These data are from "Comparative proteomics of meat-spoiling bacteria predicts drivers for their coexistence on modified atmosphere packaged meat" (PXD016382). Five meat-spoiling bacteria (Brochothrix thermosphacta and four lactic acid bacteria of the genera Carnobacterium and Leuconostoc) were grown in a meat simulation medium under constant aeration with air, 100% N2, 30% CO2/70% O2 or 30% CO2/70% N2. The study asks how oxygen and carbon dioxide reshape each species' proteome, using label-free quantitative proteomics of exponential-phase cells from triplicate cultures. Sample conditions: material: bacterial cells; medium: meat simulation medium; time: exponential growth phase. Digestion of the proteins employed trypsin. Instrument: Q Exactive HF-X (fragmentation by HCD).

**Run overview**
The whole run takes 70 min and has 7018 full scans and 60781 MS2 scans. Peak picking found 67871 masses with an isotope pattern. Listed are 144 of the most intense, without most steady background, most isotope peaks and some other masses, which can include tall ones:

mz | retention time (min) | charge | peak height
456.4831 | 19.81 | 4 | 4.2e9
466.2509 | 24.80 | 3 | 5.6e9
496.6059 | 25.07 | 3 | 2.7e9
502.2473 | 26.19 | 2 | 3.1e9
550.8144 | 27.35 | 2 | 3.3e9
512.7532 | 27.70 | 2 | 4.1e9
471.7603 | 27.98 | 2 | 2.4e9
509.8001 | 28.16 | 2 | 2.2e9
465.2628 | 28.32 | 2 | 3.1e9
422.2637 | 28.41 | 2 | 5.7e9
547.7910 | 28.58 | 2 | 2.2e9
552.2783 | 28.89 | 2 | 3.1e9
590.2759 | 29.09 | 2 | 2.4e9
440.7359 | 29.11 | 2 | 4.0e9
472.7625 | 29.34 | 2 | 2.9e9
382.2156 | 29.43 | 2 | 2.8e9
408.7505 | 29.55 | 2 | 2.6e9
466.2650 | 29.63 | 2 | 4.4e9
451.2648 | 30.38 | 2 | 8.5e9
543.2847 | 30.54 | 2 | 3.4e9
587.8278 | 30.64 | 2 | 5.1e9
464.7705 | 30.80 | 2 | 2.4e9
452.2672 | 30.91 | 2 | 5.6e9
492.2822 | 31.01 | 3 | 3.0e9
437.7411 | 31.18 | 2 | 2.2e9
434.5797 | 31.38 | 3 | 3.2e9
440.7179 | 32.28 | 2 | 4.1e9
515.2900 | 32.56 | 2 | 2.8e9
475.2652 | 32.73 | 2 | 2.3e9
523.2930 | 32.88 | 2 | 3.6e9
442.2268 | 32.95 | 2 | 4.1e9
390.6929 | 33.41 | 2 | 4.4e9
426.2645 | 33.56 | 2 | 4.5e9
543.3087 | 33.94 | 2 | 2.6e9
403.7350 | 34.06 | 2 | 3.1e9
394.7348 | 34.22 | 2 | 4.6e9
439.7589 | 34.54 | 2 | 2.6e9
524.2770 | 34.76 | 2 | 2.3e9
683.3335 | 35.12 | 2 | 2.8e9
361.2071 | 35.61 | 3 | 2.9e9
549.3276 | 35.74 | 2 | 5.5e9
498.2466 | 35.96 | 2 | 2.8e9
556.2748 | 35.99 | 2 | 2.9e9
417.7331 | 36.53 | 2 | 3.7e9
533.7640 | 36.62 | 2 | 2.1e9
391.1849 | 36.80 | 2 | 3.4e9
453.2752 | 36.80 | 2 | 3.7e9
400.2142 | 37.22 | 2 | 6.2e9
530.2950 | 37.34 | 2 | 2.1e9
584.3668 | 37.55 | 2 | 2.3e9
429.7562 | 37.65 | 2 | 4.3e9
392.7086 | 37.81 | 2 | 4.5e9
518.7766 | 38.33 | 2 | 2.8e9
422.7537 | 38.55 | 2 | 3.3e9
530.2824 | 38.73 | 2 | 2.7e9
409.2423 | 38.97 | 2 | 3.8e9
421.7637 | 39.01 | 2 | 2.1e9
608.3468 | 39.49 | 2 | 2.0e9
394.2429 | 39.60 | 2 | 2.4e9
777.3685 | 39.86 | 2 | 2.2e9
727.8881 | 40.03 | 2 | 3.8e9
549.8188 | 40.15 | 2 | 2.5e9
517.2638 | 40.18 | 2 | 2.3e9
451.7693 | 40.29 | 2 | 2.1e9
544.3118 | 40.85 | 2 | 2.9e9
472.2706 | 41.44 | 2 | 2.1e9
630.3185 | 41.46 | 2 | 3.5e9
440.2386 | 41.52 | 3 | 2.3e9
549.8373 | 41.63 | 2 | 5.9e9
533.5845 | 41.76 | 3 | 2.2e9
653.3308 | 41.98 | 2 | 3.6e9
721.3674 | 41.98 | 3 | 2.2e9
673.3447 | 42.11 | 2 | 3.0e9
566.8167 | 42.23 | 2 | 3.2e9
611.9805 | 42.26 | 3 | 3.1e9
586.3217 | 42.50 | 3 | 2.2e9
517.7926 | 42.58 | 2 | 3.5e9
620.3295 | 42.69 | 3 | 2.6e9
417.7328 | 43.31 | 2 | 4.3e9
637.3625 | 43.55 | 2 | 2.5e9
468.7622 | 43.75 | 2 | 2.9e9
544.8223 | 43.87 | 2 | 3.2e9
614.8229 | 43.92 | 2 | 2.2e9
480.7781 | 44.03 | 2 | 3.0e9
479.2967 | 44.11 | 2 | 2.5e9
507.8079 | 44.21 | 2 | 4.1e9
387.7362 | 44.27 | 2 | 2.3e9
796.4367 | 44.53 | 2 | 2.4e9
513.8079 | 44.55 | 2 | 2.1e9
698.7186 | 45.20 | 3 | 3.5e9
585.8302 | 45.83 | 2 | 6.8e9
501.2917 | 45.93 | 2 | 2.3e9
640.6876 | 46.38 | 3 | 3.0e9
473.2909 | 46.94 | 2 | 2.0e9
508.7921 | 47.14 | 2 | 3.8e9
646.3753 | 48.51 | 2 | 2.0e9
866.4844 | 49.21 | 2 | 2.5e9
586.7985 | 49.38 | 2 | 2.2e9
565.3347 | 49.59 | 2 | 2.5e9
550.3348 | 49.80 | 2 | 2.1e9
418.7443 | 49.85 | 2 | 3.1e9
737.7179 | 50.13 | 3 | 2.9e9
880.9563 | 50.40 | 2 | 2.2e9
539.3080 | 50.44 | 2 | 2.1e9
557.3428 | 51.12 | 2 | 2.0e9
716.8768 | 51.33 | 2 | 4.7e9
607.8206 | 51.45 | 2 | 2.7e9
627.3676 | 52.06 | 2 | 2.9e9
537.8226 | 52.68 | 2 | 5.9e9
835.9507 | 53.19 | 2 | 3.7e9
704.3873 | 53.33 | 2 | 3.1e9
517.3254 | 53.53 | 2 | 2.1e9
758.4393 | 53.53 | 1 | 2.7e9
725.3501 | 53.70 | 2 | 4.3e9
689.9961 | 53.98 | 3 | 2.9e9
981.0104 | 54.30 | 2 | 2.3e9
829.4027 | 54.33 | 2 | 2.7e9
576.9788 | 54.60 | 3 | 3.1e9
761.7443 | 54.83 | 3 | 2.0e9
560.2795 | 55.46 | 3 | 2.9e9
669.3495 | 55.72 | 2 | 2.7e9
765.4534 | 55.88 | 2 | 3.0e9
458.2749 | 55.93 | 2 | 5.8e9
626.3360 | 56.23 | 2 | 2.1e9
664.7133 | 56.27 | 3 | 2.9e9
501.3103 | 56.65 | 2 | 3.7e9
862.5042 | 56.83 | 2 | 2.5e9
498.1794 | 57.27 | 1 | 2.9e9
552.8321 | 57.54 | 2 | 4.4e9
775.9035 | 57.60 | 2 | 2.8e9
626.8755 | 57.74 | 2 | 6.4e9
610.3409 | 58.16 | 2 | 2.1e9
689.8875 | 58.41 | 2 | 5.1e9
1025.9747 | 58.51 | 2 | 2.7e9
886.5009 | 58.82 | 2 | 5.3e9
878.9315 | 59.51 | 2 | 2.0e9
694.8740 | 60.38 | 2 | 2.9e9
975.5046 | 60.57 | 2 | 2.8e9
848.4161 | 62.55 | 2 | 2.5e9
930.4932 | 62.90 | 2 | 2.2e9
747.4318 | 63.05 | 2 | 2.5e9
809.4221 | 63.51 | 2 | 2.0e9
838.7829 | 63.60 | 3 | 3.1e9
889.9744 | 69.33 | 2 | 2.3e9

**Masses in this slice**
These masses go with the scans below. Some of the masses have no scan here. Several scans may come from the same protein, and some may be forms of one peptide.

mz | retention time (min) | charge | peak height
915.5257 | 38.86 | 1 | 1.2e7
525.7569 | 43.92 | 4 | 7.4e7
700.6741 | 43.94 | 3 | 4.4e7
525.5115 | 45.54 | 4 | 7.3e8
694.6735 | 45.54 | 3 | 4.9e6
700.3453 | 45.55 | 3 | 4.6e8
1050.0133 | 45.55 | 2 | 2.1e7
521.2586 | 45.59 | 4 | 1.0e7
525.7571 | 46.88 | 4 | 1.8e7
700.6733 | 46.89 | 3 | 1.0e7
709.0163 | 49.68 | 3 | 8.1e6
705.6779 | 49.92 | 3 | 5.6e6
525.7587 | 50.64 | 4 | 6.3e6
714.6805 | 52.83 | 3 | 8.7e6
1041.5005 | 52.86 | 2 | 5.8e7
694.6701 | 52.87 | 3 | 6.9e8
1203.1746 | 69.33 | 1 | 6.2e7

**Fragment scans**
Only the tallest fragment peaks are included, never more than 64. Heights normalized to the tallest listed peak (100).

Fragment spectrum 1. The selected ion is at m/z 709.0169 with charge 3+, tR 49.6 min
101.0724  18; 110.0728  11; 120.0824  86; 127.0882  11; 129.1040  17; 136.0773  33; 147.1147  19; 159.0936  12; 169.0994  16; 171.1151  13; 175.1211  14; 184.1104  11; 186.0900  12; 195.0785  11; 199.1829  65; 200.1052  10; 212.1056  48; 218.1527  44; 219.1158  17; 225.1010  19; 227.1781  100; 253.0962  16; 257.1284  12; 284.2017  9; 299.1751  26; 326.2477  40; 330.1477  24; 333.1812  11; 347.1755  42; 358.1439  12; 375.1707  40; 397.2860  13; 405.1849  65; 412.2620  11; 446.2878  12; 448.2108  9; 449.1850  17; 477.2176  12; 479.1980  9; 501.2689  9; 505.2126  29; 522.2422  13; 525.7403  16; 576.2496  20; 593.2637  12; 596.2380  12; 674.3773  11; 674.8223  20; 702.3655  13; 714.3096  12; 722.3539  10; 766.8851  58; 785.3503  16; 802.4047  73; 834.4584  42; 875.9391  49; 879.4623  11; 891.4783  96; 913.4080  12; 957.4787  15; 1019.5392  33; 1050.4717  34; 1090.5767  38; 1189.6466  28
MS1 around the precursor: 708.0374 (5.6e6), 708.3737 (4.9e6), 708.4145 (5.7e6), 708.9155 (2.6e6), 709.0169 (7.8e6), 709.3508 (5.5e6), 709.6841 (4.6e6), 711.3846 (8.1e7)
Top candidate: [Delta:H(2)C(2)]-QGYFALANAIHQAHEDDAK
Confidence: 85%
Lower-ranked matches: other (prob. 15%)
Protein: Universal stress protein (KII88_02710, A0AB35FY81)
Peak labels: 101.0724 is imm(Q) | 110.0728 is imm(H) | 120.0824 is imm(F) | 127.0882 is a1 | 129.1040 is y1-H2O | 136.0773 is imm(Y) | 147.1147 is y1 | 184.1104 is a2 | 186.0900 is internal-AN | 195.0785 is b2-NH3 | 200.1052 is internal-QA | 212.1056 is b2 | 218.1527 is y2 | 219.1158 is internal-FA | 257.1284 is internal-ANA | 299.1751 is internal-LAN | 333.1812 is y3 | 347.1755 is a3 | 358.1439 is b3-NH3 | 375.1707 is b3 | 448.2108 is y4 | 505.2126 is b4-NH3 | 522.2422 is b4 | 525.7403 is y9^2 | 576.2496 is b5-NH3 | 674.8223 is y12^2 | 714.3096 is y6 | 766.8851 is y14^2 | 785.3503 is y7 | 802.4047 is y15^2 | 875.9391 is y16^2 | 913.4080 is y8 | 957.4787 is y17^2 | 1050.4717 is y9

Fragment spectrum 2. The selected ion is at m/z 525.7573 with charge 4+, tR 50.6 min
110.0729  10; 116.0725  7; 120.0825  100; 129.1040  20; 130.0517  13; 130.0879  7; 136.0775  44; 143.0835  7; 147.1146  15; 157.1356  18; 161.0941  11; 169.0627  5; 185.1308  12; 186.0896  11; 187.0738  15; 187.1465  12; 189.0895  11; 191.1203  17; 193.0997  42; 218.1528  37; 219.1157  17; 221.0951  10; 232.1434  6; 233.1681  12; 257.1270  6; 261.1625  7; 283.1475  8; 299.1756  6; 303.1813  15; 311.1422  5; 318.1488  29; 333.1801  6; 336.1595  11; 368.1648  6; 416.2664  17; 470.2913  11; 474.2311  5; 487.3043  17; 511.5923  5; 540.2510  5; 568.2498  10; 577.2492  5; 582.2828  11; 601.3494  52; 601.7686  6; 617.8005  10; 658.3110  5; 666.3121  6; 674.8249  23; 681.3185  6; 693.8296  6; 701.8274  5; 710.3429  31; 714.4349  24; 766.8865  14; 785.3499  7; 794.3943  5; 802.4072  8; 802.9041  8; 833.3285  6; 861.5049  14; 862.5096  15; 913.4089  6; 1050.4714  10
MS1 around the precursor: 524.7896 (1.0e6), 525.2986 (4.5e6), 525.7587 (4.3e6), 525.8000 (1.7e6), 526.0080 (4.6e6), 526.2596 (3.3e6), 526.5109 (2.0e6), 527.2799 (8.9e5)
Relative to scan 1, this peptide measures about 25.03 Da lighter. Shared peaks include that scan's y2, y3, y7, y8, y9, y12^2, y14^2 and y15^2. Shifted by that mass: scan 1's b2 to 187.0738.
Top candidate: Q[Deamidated]GYFALANAIHQAHEDDAK
Confidence: 95%
Lower-ranked matches: none in contention
Protein: Universal stress protein (KII88_02710, A0AB35FY81)
Peak labels: 110.0729 is imm(H) | 120.0825 is imm(F) | 129.1040 is y1-H2O | 130.0879 is y1-NH3 | 136.0775 is imm(Y) | 147.1146 is y1 | 157.1356 is internal-AL-CO | 169.0627 is b2-H2O | 185.1308 is internal-AL | 186.0896 is internal-AN | 187.0738 is b2 | 191.1203 is internal-FA-CO | 193.0997 is internal-GY-CO | 218.1528 is y2 | 219.1157 is internal-FA | 221.0951 is internal-GY | 257.1270 is internal-ANA | 283.1475 is internal-YF-CO | 299.1756 is internal-LAN | 311.1422 is internal-YF | 333.1801 is y3 | 368.1648 is internal-GYF | 511.5923 is y14^3 | 540.2510 is a5 | 568.2498 is b5 | 577.2492 is y5 | 582.2828 is y10^2 | 617.8005 is y11^2 | 666.3121 is y12-NH3^2 | 674.8249 is y12^2 | 701.8274 is y13-NH3^2 | 710.3429 is y13^2 | 766.8865 is y14^2 | 785.3499 is y7 | 802.4072 is y15^2 | 802.9041 is y15^2 13C | 913.4089 is y8 | 1050.4714 is y9

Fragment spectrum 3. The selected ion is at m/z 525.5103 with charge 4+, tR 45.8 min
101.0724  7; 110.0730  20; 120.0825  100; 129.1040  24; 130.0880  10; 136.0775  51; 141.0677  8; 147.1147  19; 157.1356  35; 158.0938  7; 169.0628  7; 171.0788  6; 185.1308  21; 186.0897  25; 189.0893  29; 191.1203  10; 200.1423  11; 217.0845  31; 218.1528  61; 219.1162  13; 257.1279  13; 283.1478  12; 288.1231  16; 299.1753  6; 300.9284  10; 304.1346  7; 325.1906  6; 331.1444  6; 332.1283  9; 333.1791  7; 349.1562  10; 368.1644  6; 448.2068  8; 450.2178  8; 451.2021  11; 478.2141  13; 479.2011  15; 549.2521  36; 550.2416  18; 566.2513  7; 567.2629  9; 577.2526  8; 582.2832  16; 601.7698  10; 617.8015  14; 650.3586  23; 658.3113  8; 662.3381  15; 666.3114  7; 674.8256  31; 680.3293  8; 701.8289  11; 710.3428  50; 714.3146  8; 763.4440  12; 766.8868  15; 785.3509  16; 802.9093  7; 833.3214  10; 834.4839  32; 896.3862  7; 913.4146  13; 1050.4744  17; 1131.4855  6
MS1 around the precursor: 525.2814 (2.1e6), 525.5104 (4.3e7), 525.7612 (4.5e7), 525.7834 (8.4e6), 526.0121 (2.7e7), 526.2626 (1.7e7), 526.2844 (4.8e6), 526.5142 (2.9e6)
Against scan 2, the neutral mass is about 0.99 Da lighter. The peaks in common include that scan's y7, y8, y9, y10^2, y11^2, y12^2, y13^2 and y14^2. Moved by the same mass: that scan's b2 to 186.0897, b5 to 567.2629.
Top candidate: QGYFALANAIHQAHEDDAK
Confidence: 99%
Lower-ranked matches: none in contention
Protein: Universal stress protein (KII88_02710, A0AB35FY81)
Peak labels: 101.0724 is a1 | 110.0730 is imm(H) | 120.0825 is imm(F) | 129.1040 is y1-H2O | 130.0880 is y1-NH3 | 136.0775 is imm(Y) | 147.1147 is y1 | 157.1356 is internal-AL-CO | 158.0938 is a2 | 169.0628 is b2-NH3 | 185.1308 is internal-AL | 186.0897 is b2 | 191.1203 is internal-FA-CO | 200.1423 is y2-H2O | 218.1528 is y2 | 219.1162 is internal-FA | 257.1279 is internal-ANA | 299.1753 is internal-LAN | 331.1444 is b3-H2O | 332.1283 is b3-NH3 | 333.1791 is y3 | 349.1562 is b3 | 368.1644 is internal-GYF | 448.2068 is y4 | 450.2178 is y12^3 | 478.2141 is b4-H2O | 479.2011 is b4-NH3 | 549.2521 is b5-H2O | 550.2416 is b5-NH3 | 567.2629 is b5 | 577.2526 is y5 | 582.2832 is y10^2 | 617.8015 is y11^2 | 662.3381 is b6-H2O | 666.3114 is y12-NH3^2 | 674.8256 is y12^2 | 701.8289 is y13-NH3^2 | 710.3428 is y13^2 | 714.3146 is y6 | 766.8868 is y14^2 | 785.3509 is y7 | 896.3862 is y8-NH3 | 913.4146 is y8 | 1050.4744 is y9
Likely interfering peptide: SEAIFNIEK (2+), giving 217.0845 is b2 | 288.1231 is b3 | 650.3586 is y5 | 763.4440 is y6 | 834.4839 is y7

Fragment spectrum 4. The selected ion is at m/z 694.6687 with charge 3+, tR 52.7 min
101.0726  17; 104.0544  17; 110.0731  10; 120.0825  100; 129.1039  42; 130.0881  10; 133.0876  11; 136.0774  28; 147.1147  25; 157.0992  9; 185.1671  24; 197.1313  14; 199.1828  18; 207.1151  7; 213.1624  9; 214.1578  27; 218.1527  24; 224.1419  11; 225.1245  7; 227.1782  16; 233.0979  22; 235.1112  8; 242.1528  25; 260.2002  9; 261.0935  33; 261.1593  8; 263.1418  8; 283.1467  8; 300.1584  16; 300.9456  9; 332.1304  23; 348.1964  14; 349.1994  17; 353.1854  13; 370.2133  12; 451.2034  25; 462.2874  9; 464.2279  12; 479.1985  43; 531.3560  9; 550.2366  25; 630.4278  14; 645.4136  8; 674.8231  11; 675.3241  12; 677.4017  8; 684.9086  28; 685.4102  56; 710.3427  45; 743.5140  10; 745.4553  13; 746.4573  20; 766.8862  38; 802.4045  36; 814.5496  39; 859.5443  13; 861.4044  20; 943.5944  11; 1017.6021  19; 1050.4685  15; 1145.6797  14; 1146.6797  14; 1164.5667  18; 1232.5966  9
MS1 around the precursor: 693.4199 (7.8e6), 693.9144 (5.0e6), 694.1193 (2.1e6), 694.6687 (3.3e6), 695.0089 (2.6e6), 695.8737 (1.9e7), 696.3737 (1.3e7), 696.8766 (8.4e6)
Compared with scan 3, the neutral mass is about 17.03 Da lighter. The peaks in common include that scan's y1, y2, y9, y12^2, y13^2 and y14^2. Shifted by that mass: that scan's b3 to 332.1304, b5 to 550.2366.
Top candidate: [Gln->pyro-Glu]-QGYFALANAIHQAHEDDAK
Confidence: 90%
Lower-ranked matches: none in contention
Protein: Universal stress protein (KII88_02710, A0AB35FY81)
Peak labels: 101.0726 is imm(Q) | 110.0731 is imm(H) | 120.0825 is imm(F) | 129.1039 is y1-H2O | 130.0881 is y1-NH3 | 136.0774 is imm(Y) | 147.1147 is y1 | 218.1527 is y2 | 332.1304 is b3 | 370.2133 is internal-ALAN | 451.2034 is a4 | 479.1985 is b4 | 550.2366 is b5 | 674.8231 is y12^2 | 675.3241 is y12^2 13C | 710.3427 is y13^2 | 766.8862 is y14^2 | 802.4045 is y15^2 | 1050.4685 is y9

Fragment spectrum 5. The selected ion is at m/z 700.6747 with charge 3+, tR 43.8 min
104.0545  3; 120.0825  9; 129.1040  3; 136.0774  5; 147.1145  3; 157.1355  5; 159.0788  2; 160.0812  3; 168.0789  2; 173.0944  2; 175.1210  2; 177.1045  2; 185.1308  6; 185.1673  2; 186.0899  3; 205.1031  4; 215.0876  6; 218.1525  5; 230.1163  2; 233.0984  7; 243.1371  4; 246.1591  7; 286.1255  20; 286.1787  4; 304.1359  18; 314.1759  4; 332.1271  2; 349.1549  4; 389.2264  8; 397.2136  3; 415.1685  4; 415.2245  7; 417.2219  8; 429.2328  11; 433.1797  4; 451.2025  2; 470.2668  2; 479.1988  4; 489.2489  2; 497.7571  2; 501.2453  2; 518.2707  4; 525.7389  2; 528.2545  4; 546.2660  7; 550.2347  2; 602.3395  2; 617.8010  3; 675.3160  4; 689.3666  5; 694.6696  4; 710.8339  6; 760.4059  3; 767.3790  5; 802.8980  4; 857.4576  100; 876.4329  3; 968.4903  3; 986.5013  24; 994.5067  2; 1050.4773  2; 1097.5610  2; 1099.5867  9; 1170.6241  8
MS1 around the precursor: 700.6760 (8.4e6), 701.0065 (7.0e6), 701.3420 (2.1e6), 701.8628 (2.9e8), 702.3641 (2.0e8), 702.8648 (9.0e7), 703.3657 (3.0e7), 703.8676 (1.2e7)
The same neutral mass as scan 2, at another charge, but 7 min earlier. A modification may sit on another residue here, which would move the fragments between the two sites. The peaks in common include that scan's y1, y2, y9 and y11^2.
Top candidate: QGYFALAN[Deamidated]AIHQAHEDDAK
Confidence: 98%
Lower-ranked matches: none in contention
Protein: Universal stress protein (KII88_02710, A0AB35FY81)
Peak labels: 120.0825 is imm(F) | 129.1040 is y1-H2O | 136.0774 is imm(Y) | 147.1145 is y1 | 168.0789 is b2-H2O | 186.0899 is b2 | 218.1525 is y2 | 332.1271 is b3-NH3 | 349.1549 is b3 | 479.1988 is b4-NH3 | 525.7389 is y9^2 | 550.2347 is b5-NH3 | 617.8010 is y11^2 | 675.3160 is y12^2 | 694.6696 is parent-H2O^3 | 710.8339 is y13^2 | 767.3790 is y14^2 | 802.8980 is y15^2 | 876.4329 is y16^2 | 1050.4773 is y9

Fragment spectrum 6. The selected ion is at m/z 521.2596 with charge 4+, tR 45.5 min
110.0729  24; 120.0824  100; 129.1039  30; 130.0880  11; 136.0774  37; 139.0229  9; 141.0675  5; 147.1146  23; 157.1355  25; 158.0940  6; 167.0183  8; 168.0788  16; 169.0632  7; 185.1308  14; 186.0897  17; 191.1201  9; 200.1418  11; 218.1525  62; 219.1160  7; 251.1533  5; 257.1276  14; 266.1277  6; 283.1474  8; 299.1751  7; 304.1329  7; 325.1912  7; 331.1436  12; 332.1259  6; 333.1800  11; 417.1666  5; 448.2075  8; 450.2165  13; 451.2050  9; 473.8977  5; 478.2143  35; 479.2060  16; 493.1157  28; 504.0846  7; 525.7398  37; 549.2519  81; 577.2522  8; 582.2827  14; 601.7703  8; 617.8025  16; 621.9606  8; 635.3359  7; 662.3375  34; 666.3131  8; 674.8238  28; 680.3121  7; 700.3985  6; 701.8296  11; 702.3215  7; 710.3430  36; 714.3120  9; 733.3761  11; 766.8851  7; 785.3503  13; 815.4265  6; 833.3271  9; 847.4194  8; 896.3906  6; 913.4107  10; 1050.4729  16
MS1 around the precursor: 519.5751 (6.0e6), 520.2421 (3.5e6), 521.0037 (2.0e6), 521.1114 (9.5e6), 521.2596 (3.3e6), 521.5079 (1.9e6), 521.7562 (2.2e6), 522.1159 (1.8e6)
Same neutral mass as scan 4, at another charge, but 7 min earlier. Shared peaks include that scan's b3, y1, y2, y9, y12^2, y13^2 and y14^2.
Top candidate: [Gln->pyro-Glu]-QGYFALANAIHQAHEDDAK
Confidence: 90%
Lower-ranked matches: none in contention
Protein: Universal stress protein (KII88_02710, A0AB35FY81)
Peak labels: 110.0729 is imm(H) | 120.0824 is imm(F) | 129.1039 is y1-H2O | 130.0880 is y1-NH3 | 136.0774 is imm(Y) | 141.0675 is a2 | 147.1146 is y1 | 157.1355 is internal-AL-CO | 158.0940 is internal-AN-CO | 169.0632 is b2 | 185.1308 is internal-AL | 186.0897 is internal-AN | 191.1201 is internal-FA-CO | 200.1418 is y2-H2O | 218.1525 is y2 | 219.1160 is internal-FA | 251.1533 is internal-IH | 257.1276 is internal-ANA | 266.1277 is internal-HQ | 299.1751 is internal-LAN | 304.1329 is a3 | 332.1259 is b3 | 333.1800 is y3 | 448.2075 is y4 | 450.2165 is y12^3 | 473.8977 is y13^3 | 525.7398 is y9^2 | 577.2522 is y5 | 582.2827 is y10^2 | 617.8025 is y11^2 | 666.3131 is y12-NH3^2 | 674.8238 is y12^2 | 701.8296 is y13-NH3^2 | 710.3430 is y13^2 | 714.3120 is y6 | 766.8851 is y14^2 | 785.3503 is y7 | 896.3906 is y8-NH3 | 913.4107 is y8 | 1050.4729 is y9

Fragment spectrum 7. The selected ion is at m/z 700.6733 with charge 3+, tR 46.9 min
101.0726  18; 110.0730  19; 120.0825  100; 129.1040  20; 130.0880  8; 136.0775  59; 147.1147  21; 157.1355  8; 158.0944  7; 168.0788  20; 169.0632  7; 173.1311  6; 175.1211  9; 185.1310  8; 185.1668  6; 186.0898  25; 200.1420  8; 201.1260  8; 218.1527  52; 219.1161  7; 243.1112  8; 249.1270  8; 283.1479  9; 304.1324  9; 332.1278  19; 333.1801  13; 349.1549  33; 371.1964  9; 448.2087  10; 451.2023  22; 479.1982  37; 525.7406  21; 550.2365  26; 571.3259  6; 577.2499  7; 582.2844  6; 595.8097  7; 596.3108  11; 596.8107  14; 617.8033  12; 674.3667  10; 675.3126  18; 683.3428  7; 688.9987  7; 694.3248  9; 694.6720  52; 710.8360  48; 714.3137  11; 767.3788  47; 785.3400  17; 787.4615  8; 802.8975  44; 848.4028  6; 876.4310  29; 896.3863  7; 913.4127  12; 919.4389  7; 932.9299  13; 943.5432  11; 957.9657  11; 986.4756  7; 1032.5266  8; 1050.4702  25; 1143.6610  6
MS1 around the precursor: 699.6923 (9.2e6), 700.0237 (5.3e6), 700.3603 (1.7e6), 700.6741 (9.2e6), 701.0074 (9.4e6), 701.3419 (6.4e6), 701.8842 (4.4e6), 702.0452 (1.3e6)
The same neutral mass as scan 2, at another charge, but 4 min earlier. A modification may sit on another residue here, which would move the fragments between the two sites. The peaks in common include that scan's y1, y2, y3, y5, y8, y9, y10^2 and y11^2.
Top candidate: QGYFALAN[Deamidated]AIHQAHEDDAK
Confidence: 99%
Lower-ranked matches: none in contention
Protein: Universal stress protein (KII88_02710, A0AB35FY81)
Peak labels: 101.0726 is a1 | 110.0730 is imm(H) | 120.0825 is imm(F) | 129.1040 is y1-H2O | 130.0880 is y1-NH3 | 136.0775 is imm(Y) | 147.1147 is y1 | 157.1355 is internal-AL-CO | 158.0944 is a2 | 168.0788 is b2-H2O | 169.0632 is b2-NH3 | 185.1310 is internal-AL | 186.0898 is b2 | 200.1420 is y2-H2O | 201.1260 is y2-NH3 | 218.1527 is y2 | 219.1161 is internal-FA | 332.1278 is b3-NH3 | 333.1801 is y3 | 349.1549 is b3 | 371.1964 is internal-ALAN[Deamidated] | 448.2087 is y4 | 479.1982 is b4-NH3 | 525.7406 is y9^2 | 550.2365 is b5-NH3 | 577.2499 is y5 | 582.2844 is y10^2 | 617.8033 is y11^2 | 675.3126 is y12^2 | 694.6720 is parent-H2O^3 | 710.8360 is y13^2 | 714.3137 is y6 | 767.3788 is y14^2 | 802.8975 is y15^2 | 848.4028 is b8-H2O | 876.4310 is y16^2 | 896.3863 is y8-NH3 | 913.4127 is y8 | 919.4389 is b9-H2O | 932.9299 is b17-H2O^2 | 957.9657 is y17^2 | 986.4756 is y18^2 | 1032.5266 is b10-H2O | 1050.4702 is y9

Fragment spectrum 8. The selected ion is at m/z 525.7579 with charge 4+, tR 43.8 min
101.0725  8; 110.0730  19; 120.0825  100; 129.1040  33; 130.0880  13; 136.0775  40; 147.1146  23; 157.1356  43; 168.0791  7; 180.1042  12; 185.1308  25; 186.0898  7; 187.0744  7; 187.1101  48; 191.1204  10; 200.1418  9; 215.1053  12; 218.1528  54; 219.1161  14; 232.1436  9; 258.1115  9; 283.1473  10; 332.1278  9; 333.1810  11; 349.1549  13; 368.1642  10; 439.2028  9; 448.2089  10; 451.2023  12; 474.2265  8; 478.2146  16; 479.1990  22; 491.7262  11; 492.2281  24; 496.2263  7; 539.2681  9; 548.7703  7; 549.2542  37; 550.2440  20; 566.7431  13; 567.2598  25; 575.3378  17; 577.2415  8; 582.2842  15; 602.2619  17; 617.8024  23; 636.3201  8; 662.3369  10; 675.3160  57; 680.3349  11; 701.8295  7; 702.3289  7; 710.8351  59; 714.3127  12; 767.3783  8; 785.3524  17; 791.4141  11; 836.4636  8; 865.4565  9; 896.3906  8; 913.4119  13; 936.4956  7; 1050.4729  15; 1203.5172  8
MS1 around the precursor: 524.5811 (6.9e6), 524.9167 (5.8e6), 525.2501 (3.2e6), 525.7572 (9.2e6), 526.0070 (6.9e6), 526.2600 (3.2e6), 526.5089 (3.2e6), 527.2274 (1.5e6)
Same neutral mass as scan 5, in a different charge state and at about the same time. Recurring here: that scan's b3, y1, y2, y9, y11^2, y12^2, y13^2 and y14^2.
Top candidate: QGYFALAN[Deamidated]AIHQAHEDDAK
Confidence: 99%
Lower-ranked matches: none in contention
Protein: Universal stress protein (KII88_02710, A0AB35FY81)
Peak labels: 101.0725 is a1 | 110.0730 is imm(H) | 120.0825 is imm(F) | 129.1040 is y1-H2O | 130.0880 is y1-NH3 | 136.0775 is imm(Y) | 147.1146 is y1 | 157.1356 is internal-AL-CO | 168.0791 is b2-H2O | 185.1308 is internal-AL | 186.0898 is b2 | 187.0744 is internal-AN[Deamidated] | 191.1204 is internal-FA-CO | 200.1418 is y2-H2O | 218.1528 is y2 | 219.1161 is internal-FA | 258.1115 is internal-AN[Deamidated]A | 332.1278 is b3-NH3 | 333.1810 is y3 | 349.1549 is b3 | 368.1642 is internal-GYF | 439.2028 is internal-GYFA | 448.2089 is y4 | 474.2265 is y13^3 | 478.2146 is b4-H2O | 479.1990 is b4-NH3 | 496.2263 is b4 | 539.2681 is a5 | 549.2542 is b5-H2O | 567.2598 is b5 | 582.2842 is y10^2 | 617.8024 is y11^2 | 662.3369 is b6-H2O | 675.3160 is y12^2 | 701.8295 is y13-H2O^2 | 702.3289 is y13-H2O^2 13C | 710.8351 is y13^2 | 714.3127 is y6 | 767.3783 is y14^2 | 785.3524 is y7 | 896.3906 is y8-NH3 | 913.4119 is y8 | 1050.4729 is y9

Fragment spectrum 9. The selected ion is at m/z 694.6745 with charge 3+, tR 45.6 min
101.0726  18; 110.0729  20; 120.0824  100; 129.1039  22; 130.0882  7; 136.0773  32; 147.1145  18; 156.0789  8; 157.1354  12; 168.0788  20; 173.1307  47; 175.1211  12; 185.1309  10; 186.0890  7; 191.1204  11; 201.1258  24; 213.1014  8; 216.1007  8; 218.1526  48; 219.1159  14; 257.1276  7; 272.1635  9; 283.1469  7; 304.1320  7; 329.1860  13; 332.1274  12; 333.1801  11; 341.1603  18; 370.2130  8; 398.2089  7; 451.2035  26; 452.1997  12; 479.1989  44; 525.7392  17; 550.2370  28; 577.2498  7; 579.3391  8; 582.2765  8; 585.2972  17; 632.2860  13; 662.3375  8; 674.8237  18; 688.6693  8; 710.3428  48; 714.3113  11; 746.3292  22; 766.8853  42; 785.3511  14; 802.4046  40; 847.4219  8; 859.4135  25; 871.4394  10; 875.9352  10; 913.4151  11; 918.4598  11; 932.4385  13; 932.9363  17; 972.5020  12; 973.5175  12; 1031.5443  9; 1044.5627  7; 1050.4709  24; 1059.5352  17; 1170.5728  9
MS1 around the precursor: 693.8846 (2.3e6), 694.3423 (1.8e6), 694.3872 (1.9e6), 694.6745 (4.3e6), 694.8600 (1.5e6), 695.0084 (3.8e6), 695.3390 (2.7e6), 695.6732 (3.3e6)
Same neutral mass as scan 6, at another charge and at about the same time. The peaks in common include that scan's y7, y8, y9, y9^2, y10^2, y12^2, y13^2 and y14^2.
Top candidate: [Gln->pyro-Glu]-QGYFALANAIHQAHEDDAK
Confidence: 90%
Lower-ranked matches: none in contention
Protein: Universal stress protein (KII88_02710, A0AB35FY81)
Peak labels: 101.0726 is imm(Q) | 110.0729 is imm(H) | 120.0824 is imm(F) | 129.1039 is y1-H2O | 130.0882 is y1-NH3 | 136.0773 is imm(Y) | 147.1145 is y1 | 157.1354 is internal-AL-CO | 185.1309 is internal-AL | 186.0890 is internal-AN | 191.1204 is internal-FA-CO | 201.1258 is y2-NH3 | 218.1526 is y2 | 219.1159 is internal-FA | 257.1276 is internal-ANA | 304.1320 is a3 | 332.1274 is b3 | 333.1801 is y3 | 370.2130 is internal-ALAN | 451.2035 is a4 | 479.1989 is b4 | 525.7392 is y9^2 | 550.2370 is b5 | 577.2498 is y5 | 582.2765 is y10^2 | 585.2972 is b11^2 | 674.8237 is y12^2 | 688.6693 is parent-H2O^3 | 710.3428 is y13^2 | 714.3113 is y6 | 766.8853 is y14^2 | 785.3511 is y7 | 802.4046 is y15^2 | 875.9352 is y16^2 | 913.4151 is y8 | 1050.4709 is y9

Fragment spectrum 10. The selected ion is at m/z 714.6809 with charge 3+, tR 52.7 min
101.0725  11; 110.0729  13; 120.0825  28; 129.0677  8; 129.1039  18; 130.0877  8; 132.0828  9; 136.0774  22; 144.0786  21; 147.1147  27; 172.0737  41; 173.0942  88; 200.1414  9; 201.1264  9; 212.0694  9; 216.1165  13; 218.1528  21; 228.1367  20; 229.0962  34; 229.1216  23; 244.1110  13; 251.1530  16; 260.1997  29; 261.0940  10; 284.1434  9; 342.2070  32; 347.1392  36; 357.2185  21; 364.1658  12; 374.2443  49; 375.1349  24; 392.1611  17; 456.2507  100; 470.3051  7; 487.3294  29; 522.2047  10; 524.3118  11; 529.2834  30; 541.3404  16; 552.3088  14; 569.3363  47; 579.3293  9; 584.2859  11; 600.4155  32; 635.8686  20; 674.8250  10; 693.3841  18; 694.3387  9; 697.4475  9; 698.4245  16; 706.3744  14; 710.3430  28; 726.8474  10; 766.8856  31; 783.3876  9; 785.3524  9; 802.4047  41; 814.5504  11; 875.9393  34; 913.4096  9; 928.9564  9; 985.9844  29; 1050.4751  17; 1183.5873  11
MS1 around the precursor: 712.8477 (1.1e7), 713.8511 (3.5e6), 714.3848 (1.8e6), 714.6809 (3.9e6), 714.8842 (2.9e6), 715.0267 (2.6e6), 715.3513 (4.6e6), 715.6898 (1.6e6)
Relative to scan 3, this peptide measures about 43.01 Da heavier. The peaks in common include scan 3's y1, y2, y7, y8, y9, y12^2, y13^2 and y14^2. Moved by the same mass: that scan's b2 to 229.0962, b3 to 392.1611.
Top candidate: [Carbamyl]-QGYFALANAIHQAHEDDAK
Confidence: 85%
Lower-ranked matches: other (prob. 15%)
Protein: Universal stress protein (KII88_02710, A0AB35FY81)
Peak labels: 101.0725 is imm(Q) | 110.0729 is imm(H) | 120.0825 is imm(F) | 129.1039 is y1-H2O | 130.0877 is y1-NH3 | 136.0774 is imm(Y) | 144.0786 is a1 | 147.1147 is y1 | 172.0737 is b1 | 200.1414 is y2-H2O | 201.1264 is y2-NH3 | 212.0694 is b2-NH3 | 218.1528 is y2 | 229.0962 is b2 | 364.1658 is a3 | 375.1349 is b3-NH3 | 392.1611 is b3 | 522.2047 is b4-NH3 | 674.8250 is y12^2 | 710.3430 is y13^2 | 766.8856 is y14^2 | 783.3876 is b14^2 | 785.3524 is y7 | 802.4047 is y15^2 | 875.9393 is y16^2 | 913.4096 is y8 | 985.9844 is y18^2 | 1050.4751 is y9

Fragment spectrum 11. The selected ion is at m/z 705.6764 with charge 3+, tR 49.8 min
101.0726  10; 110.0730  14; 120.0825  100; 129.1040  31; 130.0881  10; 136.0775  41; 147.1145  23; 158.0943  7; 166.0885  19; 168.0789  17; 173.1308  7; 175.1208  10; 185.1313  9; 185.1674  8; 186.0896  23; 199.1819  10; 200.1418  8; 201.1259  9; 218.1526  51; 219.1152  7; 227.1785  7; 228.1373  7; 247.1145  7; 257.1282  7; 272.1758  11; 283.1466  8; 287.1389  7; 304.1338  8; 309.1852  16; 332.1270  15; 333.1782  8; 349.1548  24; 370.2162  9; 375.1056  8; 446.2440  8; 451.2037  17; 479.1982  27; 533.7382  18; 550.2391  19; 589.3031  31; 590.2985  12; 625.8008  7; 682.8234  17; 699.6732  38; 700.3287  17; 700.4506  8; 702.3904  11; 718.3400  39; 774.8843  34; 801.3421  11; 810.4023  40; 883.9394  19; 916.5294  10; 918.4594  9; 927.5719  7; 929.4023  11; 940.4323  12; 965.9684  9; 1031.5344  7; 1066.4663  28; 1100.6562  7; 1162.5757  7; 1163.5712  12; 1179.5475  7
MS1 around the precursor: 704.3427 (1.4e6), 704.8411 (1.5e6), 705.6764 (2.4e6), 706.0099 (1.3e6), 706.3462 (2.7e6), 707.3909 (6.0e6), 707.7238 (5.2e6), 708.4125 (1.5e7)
Against scan 3, the neutral mass is about 16.00 Da heavier. Shared peaks include that scan's b2, b3, y1, y2 and y3. Shifted by that mass, divided by the ion's charge: that scan's y7 to 801.3421, y8 to 929.4023, y9 to 1066.4663, y11^2 to 625.8008, y12^2 to 682.8234.
Top candidate: QGYFALANAIHQAH[Oxidation]EDDAK
Confidence: 70%
Lower-ranked matches: other (prob. 30%)
Protein: Universal stress protein (KII88_02710, A0AB35FY81), if the peptide is right
Peak labels: 101.0726 is a1 | 110.0730 is imm(H) | 120.0825 is imm(F) | 129.1040 is y1-H2O | 130.0881 is y1-NH3 | 136.0775 is imm(Y) | 147.1145 is y1 | 158.0943 is a2 | 168.0789 is b2-H2O | 185.1313 is internal-AL | 186.0896 is b2 | 200.1418 is y2-H2O | 201.1259 is y2-NH3 | 218.1526 is y2 | 219.1152 is internal-FA | 257.1282 is internal-ANA | 332.1270 is b3-NH3 | 333.1782 is y3 | 349.1548 is b3 | 479.1982 is b4-NH3 | 533.7382 is y9^2 | 550.2391 is b5-NH3 | 625.8008 is y11^2 | 682.8234 is y12^2 | 699.6732 is parent-H2O^3 | 718.3400 is y13^2 | 774.8843 is y14^2 | 801.3421 is y7 | 810.4023 is y15^2 | 883.9394 is y16^2 | 918.4594 is b9-H2O | 929.4023 is y8 | 940.4323 is b17-H2O^2 | 1031.5344 is b10-H2O | 1066.4663 is y9 | 1179.5475 is y10

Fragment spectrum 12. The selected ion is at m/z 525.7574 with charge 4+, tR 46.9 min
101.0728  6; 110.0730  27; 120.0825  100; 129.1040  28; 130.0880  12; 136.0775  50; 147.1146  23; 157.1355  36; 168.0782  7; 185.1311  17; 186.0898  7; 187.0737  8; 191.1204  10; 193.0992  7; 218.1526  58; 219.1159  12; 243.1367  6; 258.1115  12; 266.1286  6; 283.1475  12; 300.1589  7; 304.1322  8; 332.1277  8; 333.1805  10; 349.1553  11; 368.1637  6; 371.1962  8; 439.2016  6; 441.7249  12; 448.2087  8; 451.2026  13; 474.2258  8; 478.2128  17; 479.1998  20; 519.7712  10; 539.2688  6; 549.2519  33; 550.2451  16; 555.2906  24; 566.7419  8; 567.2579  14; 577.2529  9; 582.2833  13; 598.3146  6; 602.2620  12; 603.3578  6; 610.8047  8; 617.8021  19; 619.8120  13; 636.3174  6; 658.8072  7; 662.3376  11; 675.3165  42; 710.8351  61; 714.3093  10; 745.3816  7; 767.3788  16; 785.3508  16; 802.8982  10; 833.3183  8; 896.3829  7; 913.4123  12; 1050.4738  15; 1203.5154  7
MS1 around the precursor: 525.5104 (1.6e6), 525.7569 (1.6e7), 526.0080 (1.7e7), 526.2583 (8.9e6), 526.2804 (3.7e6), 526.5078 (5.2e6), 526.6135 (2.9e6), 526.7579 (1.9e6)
Same precursor as scan 2, but 4 min earlier. A modification may sit on another residue here, which would move the fragments between the two sites. Recurring here: scan 2's y2, y3, y5, y7, y8, y9, y10^2 and y11^2.
Top candidate: QGYFALAN[Deamidated]AIHQAHEDDAK
Confidence: 99%
Lower-ranked matches: none in contention
Protein: Universal stress protein (KII88_02710, A0AB35FY81)
Peak labels: 101.0728 is a1 | 110.0730 is imm(H) | 120.0825 is imm(F) | 129.1040 is y1-H2O | 130.0880 is y1-NH3 | 136.0775 is imm(Y) | 147.1146 is y1 | 157.1355 is internal-AL-CO | 168.0782 is b2-H2O | 185.1311 is internal-AL | 186.0898 is b2 | 187.0737 is internal-AN[Deamidated] | 191.1204 is internal-FA-CO | 218.1526 is y2 | 219.1159 is internal-FA | 258.1115 is internal-AN[Deamidated]A | 266.1286 is internal-HQ | 300.1589 is internal-LAN[Deamidated] | 332.1277 is b3-NH3 | 333.1805 is y3 | 349.1553 is b3 | 368.1637 is internal-GYF | 371.1962 is internal-ALAN[Deamidated] | 439.2016 is internal-GYFA | 448.2087 is y4 | 474.2258 is y13^3 | 478.2128 is b4-H2O | 479.1998 is b4-NH3 | 539.2688 is a5 | 549.2519 is b5-H2O | 567.2579 is b5 | 577.2529 is y5 | 582.2833 is y10^2 | 617.8021 is y11^2 | 662.3376 is b6-H2O | 675.3165 is y12^2 | 710.8351 is y13^2 | 714.3093 is y6 | 767.3788 is y14^2 | 785.3508 is y7 | 802.8982 is y15^2 | 896.3829 is y8-NH3 | 913.4123 is y8 | 1050.4738 is y9

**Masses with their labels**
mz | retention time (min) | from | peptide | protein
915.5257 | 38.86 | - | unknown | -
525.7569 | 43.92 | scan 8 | QGYFALAN[Deamidated]AIHQAHEDDAK | Universal stress protein (A0AB35FY81)
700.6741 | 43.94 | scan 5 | QGYFALAN[Deamidated]AIHQAHEDDAK | Universal stress protein (A0AB35FY81)
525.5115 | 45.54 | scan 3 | QGYFALANAIHQAHEDDAK | Universal stress protein (A0AB35FY81)
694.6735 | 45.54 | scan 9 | [Gln->pyro-Glu]-QGYFALANAIHQAHEDDAK | Universal stress protein (A0AB35FY81)
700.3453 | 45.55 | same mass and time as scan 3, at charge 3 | QGYFALANAIHQAHEDDAK | Universal stress protein (A0AB35FY81)
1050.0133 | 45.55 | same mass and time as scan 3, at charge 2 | QGYFALANAIHQAHEDDAK | Universal stress protein (A0AB35FY81)
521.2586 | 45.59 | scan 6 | [Gln->pyro-Glu]-QGYFALANAIHQAHEDDAK | Universal stress protein (A0AB35FY81)
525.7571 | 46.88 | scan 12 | QGYFALAN[Deamidated]AIHQAHEDDAK | Universal stress protein (A0AB35FY81)
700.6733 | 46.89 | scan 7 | QGYFALAN[Deamidated]AIHQAHEDDAK | Universal stress protein (A0AB35FY81)
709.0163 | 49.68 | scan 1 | [Delta:H(2)C(2)]-QGYFALANAIHQAHEDDAK | Universal stress protein (A0AB35FY81)
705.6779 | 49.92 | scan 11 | QGYFALANAIHQAH[Oxidation]EDDAK (uncertain) | Universal stress protein (A0AB35FY81), if the peptide is right
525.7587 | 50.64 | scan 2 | Q[Deamidated]GYFALANAIHQAHEDDAK | Universal stress protein (A0AB35FY81)
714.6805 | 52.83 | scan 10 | [Carbamyl]-QGYFALANAIHQAHEDDAK | Universal stress protein (A0AB35FY81)
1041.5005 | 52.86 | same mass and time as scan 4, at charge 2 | [Gln->pyro-Glu]-QGYFALANAIHQAHEDDAK | Universal stress protein (A0AB35FY81)
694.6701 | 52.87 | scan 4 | [Gln->pyro-Glu]-QGYFALANAIHQAHEDDAK | Universal stress protein (A0AB35FY81)
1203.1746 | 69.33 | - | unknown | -